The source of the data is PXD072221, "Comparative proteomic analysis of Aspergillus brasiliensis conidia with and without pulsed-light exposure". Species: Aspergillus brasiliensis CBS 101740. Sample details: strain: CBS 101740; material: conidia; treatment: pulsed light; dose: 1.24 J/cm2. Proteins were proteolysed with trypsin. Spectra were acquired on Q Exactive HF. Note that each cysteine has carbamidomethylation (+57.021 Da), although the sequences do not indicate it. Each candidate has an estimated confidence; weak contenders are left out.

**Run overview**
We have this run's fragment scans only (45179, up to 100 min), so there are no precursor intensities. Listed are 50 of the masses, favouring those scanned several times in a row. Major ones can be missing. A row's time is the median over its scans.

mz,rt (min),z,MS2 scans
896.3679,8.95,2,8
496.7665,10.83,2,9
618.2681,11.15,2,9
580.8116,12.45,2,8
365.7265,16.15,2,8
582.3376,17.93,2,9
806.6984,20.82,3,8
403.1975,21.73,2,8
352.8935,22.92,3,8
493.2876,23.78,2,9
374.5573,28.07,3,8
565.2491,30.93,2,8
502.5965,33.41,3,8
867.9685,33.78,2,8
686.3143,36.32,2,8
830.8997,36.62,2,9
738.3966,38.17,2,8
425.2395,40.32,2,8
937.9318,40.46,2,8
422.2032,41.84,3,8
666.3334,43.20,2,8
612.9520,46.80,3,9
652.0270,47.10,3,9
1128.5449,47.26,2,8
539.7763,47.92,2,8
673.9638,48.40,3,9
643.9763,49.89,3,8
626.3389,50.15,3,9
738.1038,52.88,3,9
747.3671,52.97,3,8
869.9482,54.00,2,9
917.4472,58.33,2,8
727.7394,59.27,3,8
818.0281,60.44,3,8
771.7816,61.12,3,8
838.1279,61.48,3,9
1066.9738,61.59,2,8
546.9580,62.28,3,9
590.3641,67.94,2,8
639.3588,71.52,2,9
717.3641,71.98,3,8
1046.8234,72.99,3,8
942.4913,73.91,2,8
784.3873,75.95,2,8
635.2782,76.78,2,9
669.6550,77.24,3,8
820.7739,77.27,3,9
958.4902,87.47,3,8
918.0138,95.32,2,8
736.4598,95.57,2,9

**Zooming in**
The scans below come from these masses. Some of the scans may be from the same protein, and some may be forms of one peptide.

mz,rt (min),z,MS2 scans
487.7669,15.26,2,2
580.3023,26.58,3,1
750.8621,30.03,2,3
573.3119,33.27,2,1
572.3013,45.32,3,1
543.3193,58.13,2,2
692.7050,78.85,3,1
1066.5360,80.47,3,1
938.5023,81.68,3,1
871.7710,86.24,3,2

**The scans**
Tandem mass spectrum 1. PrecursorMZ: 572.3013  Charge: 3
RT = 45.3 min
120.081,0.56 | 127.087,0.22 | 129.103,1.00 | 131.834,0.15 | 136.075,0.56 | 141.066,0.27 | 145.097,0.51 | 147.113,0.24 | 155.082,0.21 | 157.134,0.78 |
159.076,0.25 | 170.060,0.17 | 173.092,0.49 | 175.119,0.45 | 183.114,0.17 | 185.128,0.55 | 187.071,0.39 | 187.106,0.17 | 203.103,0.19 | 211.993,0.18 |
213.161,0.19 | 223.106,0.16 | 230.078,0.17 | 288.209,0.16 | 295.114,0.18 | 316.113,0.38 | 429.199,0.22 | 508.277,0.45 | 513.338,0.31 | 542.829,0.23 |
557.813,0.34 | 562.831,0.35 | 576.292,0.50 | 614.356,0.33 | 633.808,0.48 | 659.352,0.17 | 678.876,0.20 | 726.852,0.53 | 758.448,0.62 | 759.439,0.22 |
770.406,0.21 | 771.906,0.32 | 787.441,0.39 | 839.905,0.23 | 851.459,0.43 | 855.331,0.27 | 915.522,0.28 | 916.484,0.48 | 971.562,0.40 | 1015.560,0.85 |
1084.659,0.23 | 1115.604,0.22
Peptide: ATGEELVVEGLREGQK
Probability correct: 0.99
Source protein: Rab GDP dissociation inhibitor (ASPBRDRAFT_115553, A0A1L9UXN8)
Ion assignments: 147.113 y1 | 787.441 y7 | 916.484 y8 | 1015.560 y9 | 508.277 y9++ | 557.813 y10++ | 614.356 y11++ | 678.876 y12++ | 771.906 y14++ | 173.092 b2 | 129.103 y1-H2O | 155.082 b2-H2O | 145.097 a2 | 316.113 int GEE | 429.199 int GEEL

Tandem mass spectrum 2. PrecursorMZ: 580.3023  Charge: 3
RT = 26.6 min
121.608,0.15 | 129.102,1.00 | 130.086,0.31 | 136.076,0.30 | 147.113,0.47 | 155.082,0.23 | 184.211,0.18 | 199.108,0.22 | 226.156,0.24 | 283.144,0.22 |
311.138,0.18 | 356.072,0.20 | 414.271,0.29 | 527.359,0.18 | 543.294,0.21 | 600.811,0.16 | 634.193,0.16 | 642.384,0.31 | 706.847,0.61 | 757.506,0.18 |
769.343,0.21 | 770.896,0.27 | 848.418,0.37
Peptide: TPKPDDDAEKDLPGIK
Probability correct: 0.99
Source protein: Gfo/Idh/MocA-like oxidoreductase N-terminal domain-containing protein (ASPBRDRAFT_57958, A0A1L9UAE0)
Ion assignments: 147.113 y1 | 414.271 y4 | 527.359 y5 | 642.384 y6 | 543.294 y10++ | 600.811 y11++ | 706.847 y13++ | 770.896 y14++ | 199.108 b2 | 769.343 b7 | 129.102 y1-H2O | 130.086 y1-NH3 | 155.082 int PG | 226.156 int PK

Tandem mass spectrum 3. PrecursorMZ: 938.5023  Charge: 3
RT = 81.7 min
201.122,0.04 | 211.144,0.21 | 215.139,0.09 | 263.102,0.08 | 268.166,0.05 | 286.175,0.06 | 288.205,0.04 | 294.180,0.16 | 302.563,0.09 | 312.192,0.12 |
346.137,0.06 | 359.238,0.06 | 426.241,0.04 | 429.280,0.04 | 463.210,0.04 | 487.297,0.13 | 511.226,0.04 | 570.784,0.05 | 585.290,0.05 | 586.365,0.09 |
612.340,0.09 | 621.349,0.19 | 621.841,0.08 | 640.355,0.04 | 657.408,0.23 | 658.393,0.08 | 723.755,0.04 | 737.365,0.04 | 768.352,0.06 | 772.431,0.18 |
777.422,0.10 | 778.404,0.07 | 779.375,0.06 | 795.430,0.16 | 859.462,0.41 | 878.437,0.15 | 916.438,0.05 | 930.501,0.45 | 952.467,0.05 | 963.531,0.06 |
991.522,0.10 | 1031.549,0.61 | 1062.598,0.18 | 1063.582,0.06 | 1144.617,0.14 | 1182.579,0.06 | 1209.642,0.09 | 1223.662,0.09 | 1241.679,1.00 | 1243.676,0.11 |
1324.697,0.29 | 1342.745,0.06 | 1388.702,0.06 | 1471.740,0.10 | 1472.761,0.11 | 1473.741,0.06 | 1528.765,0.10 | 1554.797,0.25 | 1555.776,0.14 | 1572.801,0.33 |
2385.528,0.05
Peptide: ALTSALTHPAVFDFTPLTASDAVQALR
Probability correct: 0.99
Source protein: Eukaryotic translation initiation factor 3 subunit M (ASPBRDRAFT_48622, A0A1L9U4R6)
Ion assignments: 288.205 y2 | 359.238 y3 | 487.297 y4 | 586.365 y5 | 657.408 y6 | 772.431 y7 | 859.462 y8 | 930.501 y9 | 1031.549 y10 | 1144.617 y11 | 1241.679 y12 | 621.349 y12++ | 1342.745 y13 | 286.175 b3 | 795.430 b8 | 963.531 b10 | 1062.598 b11 | 1209.642 b12 | 1324.697 b13 | 1471.740 b14 | 1572.801 b15 | 1223.662 y12-H2O | 612.340 y12-H2O++ | 1472.761 y14-NH3 | 268.166 b3-H2O | 426.241 b5-H2O | 640.355 b7-H2O | 777.422 b8-H2O | 1554.797 b15-H2O | 211.144 int PL | 215.139 int LT | 263.102 int FD | 294.180 int TPL-H2O | 312.192 int TPL | 585.290 int PLTASD

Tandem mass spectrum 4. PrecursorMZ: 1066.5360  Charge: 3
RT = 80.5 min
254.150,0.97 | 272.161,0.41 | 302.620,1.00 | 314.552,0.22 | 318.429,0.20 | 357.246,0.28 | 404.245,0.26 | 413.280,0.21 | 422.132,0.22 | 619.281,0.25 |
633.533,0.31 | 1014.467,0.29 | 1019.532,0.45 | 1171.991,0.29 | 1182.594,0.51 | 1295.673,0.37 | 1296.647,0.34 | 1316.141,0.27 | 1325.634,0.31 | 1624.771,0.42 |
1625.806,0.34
Peptide: LSAIYGGTYMLNTSVDDVLYDESGKVSGIK with an M+2 precursor
Probability correct: 0.60
Source protein: Rab GDP dissociation inhibitor (ASPBRDRAFT_115553, A0A1L9UXN8), if the peptide is right
Ion assignments: 404.245 y4 | 1019.532 y10 | 1182.594 y11 | 1295.673 y12 | 1624.771 y15 | 272.161 b3 | 1316.141 y25-NH3++ | 254.150 b3-H2O

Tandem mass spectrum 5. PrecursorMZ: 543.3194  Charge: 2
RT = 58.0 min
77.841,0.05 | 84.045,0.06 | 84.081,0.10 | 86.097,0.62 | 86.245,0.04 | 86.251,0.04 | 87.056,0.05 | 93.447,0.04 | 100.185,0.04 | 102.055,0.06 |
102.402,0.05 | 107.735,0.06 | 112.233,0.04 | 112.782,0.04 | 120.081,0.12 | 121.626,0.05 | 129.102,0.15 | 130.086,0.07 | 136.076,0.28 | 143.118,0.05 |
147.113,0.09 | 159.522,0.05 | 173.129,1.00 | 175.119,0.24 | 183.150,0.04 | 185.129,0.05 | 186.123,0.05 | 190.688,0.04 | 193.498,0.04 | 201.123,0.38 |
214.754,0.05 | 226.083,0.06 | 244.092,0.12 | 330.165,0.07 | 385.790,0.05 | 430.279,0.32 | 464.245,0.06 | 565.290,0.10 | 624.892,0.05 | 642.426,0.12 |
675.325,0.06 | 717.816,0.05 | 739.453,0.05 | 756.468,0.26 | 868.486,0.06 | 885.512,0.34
Peptide: SLENVLGVVR
Probability correct: 0.99
Source protein: Eukaryotic translation initiation factor 3 subunit M (ASPBRDRAFT_48622, A0A1L9U4R6)
Ion assignments: 175.119 y1 | 430.279 y4 | 642.426 y6 | 756.468 y7 | 885.512 y8 | 201.123 b2 | 330.165 b3 | 739.453 y7-NH3 | 868.486 y8-NH3 | 173.129 a2 | 226.083 int EN-H2O | 244.092 int EN | 84.045 imm(E-H2O) | 86.097 imm(L/I) | 87.056 imm(N) | 102.055 imm(E)

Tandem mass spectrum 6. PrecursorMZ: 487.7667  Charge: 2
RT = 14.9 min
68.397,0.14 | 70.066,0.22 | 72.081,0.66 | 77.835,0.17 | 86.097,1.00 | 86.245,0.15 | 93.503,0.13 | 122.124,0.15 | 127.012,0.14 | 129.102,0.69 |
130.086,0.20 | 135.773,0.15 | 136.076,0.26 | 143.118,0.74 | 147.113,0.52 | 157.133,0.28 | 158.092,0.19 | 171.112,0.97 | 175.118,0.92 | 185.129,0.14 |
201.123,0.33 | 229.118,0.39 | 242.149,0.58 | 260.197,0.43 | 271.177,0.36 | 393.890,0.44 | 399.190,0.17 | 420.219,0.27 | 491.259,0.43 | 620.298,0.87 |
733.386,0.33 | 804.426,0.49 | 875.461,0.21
Peptide: VAALEASSAR
Probability correct: 0.99
Source protein: BTB domain-containing protein (ASPBRDRAFT_34341, A0A1L9U7A0)
Ion assignments: 175.118 y1 | 420.219 y4 | 491.259 y5 | 620.298 y6 | 733.386 y7 | 804.426 y8 | 875.461 y9 | 171.112 b2 | 242.149 b3 | 158.092 y1-NH3 | 143.118 a2 | 157.133 int AL-CO | 185.129 int AL | 72.081 imm(V) | 86.097 imm(L/I)

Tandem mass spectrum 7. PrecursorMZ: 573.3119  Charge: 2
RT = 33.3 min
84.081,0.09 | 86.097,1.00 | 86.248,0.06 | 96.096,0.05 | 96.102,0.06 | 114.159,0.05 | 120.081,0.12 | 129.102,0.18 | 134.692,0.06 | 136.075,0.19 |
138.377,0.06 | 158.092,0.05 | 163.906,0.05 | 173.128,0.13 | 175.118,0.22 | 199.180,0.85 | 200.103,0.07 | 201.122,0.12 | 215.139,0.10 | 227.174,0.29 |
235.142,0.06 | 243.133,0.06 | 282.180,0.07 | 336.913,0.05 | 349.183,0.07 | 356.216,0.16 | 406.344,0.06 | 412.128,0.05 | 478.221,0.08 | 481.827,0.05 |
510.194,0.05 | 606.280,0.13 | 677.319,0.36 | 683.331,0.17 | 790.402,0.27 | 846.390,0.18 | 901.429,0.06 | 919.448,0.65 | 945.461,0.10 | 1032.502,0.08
Peptide: LIELAQESSR
Probability correct: 0.99
Source protein: Gfo/Idh/MocA-like oxidoreductase N-terminal domain-containing protein (ASPBRDRAFT_57958, A0A1L9UAE0)
Ion assignments: 175.118 y1 | 349.183 y3 | 478.221 y4 | 606.280 y5 | 677.319 y6 | 790.402 y7 | 919.448 y8 | 227.174 b2 | 356.216 b3 | 158.092 y1-NH3 | 901.429 y8-H2O | 199.180 a2 | 200.103 int AQ | 215.139 int IE-CO | 243.133 int IE | 86.097 imm(L/I)

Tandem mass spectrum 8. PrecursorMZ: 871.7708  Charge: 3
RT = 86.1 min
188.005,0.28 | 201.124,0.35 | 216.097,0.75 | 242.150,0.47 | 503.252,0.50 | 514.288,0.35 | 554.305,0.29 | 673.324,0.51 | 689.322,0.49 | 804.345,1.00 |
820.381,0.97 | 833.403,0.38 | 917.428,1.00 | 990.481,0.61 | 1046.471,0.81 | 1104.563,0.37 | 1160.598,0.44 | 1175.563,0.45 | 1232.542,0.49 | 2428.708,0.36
Peptide: SQLATQLPTWLAAWELDADEAQR
Probability correct: 0.90
Source protein: Eukaryotic translation initiation factor 3 subunit M (ASPBRDRAFT_48622, A0A1L9U4R6)
Ion assignments: 503.252 y4 | 689.322 y6 | 804.345 y7 | 917.428 y8 | 1046.471 y9 | 1232.542 y10 | 216.097 b2 | 242.150 int QL

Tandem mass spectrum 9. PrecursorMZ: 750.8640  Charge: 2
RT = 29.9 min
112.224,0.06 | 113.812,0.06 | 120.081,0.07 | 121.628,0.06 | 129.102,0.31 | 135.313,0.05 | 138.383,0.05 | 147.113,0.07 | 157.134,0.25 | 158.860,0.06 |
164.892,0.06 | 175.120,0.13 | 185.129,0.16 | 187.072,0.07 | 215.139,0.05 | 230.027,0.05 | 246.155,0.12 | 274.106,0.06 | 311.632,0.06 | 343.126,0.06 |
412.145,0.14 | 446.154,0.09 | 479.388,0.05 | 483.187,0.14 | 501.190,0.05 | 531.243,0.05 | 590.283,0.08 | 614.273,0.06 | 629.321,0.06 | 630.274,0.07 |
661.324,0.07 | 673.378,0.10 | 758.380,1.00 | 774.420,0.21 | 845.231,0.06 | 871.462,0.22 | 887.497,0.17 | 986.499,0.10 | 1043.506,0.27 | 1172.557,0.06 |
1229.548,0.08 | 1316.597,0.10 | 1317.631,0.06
Peptide: ALSGEGDLPASGAEAR
Probability correct: 0.90
Source protein: Gfo/Idh/MocA-like oxidoreductase N-terminal domain-containing protein (ASPBRDRAFT_57958, A0A1L9UAE0)
Ion assignments: 175.120 y1 | 246.155 y2 | 590.283 y6 | 661.324 y7 | 758.380 y8 | 871.462 y9 | 986.499 y10 | 1043.506 y11 | 1172.557 y12 | 1316.597 y14 | 185.129 b2 | 630.274 b7 | 157.134 a2 | 187.072 int GE

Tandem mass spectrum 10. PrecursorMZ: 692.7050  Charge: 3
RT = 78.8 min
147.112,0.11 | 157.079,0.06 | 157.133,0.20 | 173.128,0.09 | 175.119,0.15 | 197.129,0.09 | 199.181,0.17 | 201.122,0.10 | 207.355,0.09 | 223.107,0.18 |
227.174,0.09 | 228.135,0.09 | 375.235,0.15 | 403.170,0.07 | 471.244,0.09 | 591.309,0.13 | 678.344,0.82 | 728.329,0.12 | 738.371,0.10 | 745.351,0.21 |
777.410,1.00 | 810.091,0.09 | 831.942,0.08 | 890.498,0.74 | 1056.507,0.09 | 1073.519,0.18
Peptide: LLM(+15.99)ANGELTNILVSTDVTR
Probability correct: 0.99
Source protein: Rab GDP dissociation inhibitor (ASPBRDRAFT_115553, A0A1L9UXN8)
Ion assignments: 175.119 y1 | 375.235 y3 | 591.309 y5 | 678.344 y6 | 777.410 y7 | 890.498 y8 | 227.174 b2 | 745.351 b7 | 1073.519 b10 | 728.329 b7-NH3 | 1056.507 b10-NH3 | 199.181 a2 | 173.128 int VT-CO | 201.122 int VT | 228.135 int NI

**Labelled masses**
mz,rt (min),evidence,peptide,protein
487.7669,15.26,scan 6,VAALEASSAR,BTB domain-containing protein (A0A1L9U7A0)
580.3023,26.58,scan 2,TPKPDDDAEKDLPGIK,Gfo/Idh/MocA-like oxidoreductase N-terminal domain-containing protein (A0A1L9UAE0)
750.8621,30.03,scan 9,ALSGEGDLPASGAEAR,Gfo/Idh/MocA-like oxidoreductase N-terminal domain-containing protein (A0A1L9UAE0)
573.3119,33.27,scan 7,LIELAQESSR,Gfo/Idh/MocA-like oxidoreductase N-terminal domain-containing protein (A0A1L9UAE0)
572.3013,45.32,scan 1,ATGEELVVEGLREGQK,Rab GDP dissociation inhibitor (A0A1L9UXN8)
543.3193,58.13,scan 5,SLENVLGVVR,Eukaryotic translation initiation factor 3 subunit M (A0A1L9U4R6)
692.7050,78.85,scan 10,LLM(+15.99)ANGELTNILVSTDVTR,Rab GDP dissociation inhibitor (A0A1L9UXN8)
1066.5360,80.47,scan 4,LSAIYGGTYMLNTSVDDVLYDESGKVSGIK with an M+2 precursor (uncertain),"Rab GDP dissociation inhibitor (A0A1L9UXN8), if the peptide is right"
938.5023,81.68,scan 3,ALTSALTHPAVFDFTPLTASDAVQALR,Eukaryotic translation initiation factor 3 subunit M (A0A1L9U4R6)
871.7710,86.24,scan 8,SQLATQLPTWLAAWELDADEAQR,Eukaryotic translation initiation factor 3 subunit M (A0A1L9U4R6)

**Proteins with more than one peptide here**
- Scans 1 and 10: 2 peptides of Rab GDP dissociation inhibitor (ASPBRDRAFT_115553, A0A1L9UXN8). These scans cover residues 85-103 and 449-464 of its 468 residues. Scan 4 may belong here too.
- Scans 2, 7 and 9: 3 peptides of Gfo/Idh/MocA-like oxidoreductase N-terminal domain-containing protein (ASPBRDRAFT_57958, A0A1L9UAE0). These scans cover residues 40-55, 324-339 and 344-353 of its 360 residues.
- Scans 3, 5 and 8: 3 peptides of Eukaryotic translation initiation factor 3 subunit M (ASPBRDRAFT_48622, A0A1L9U4R6). These scans cover residues 171-193, 239-265 and 399-408 of its 472 residues.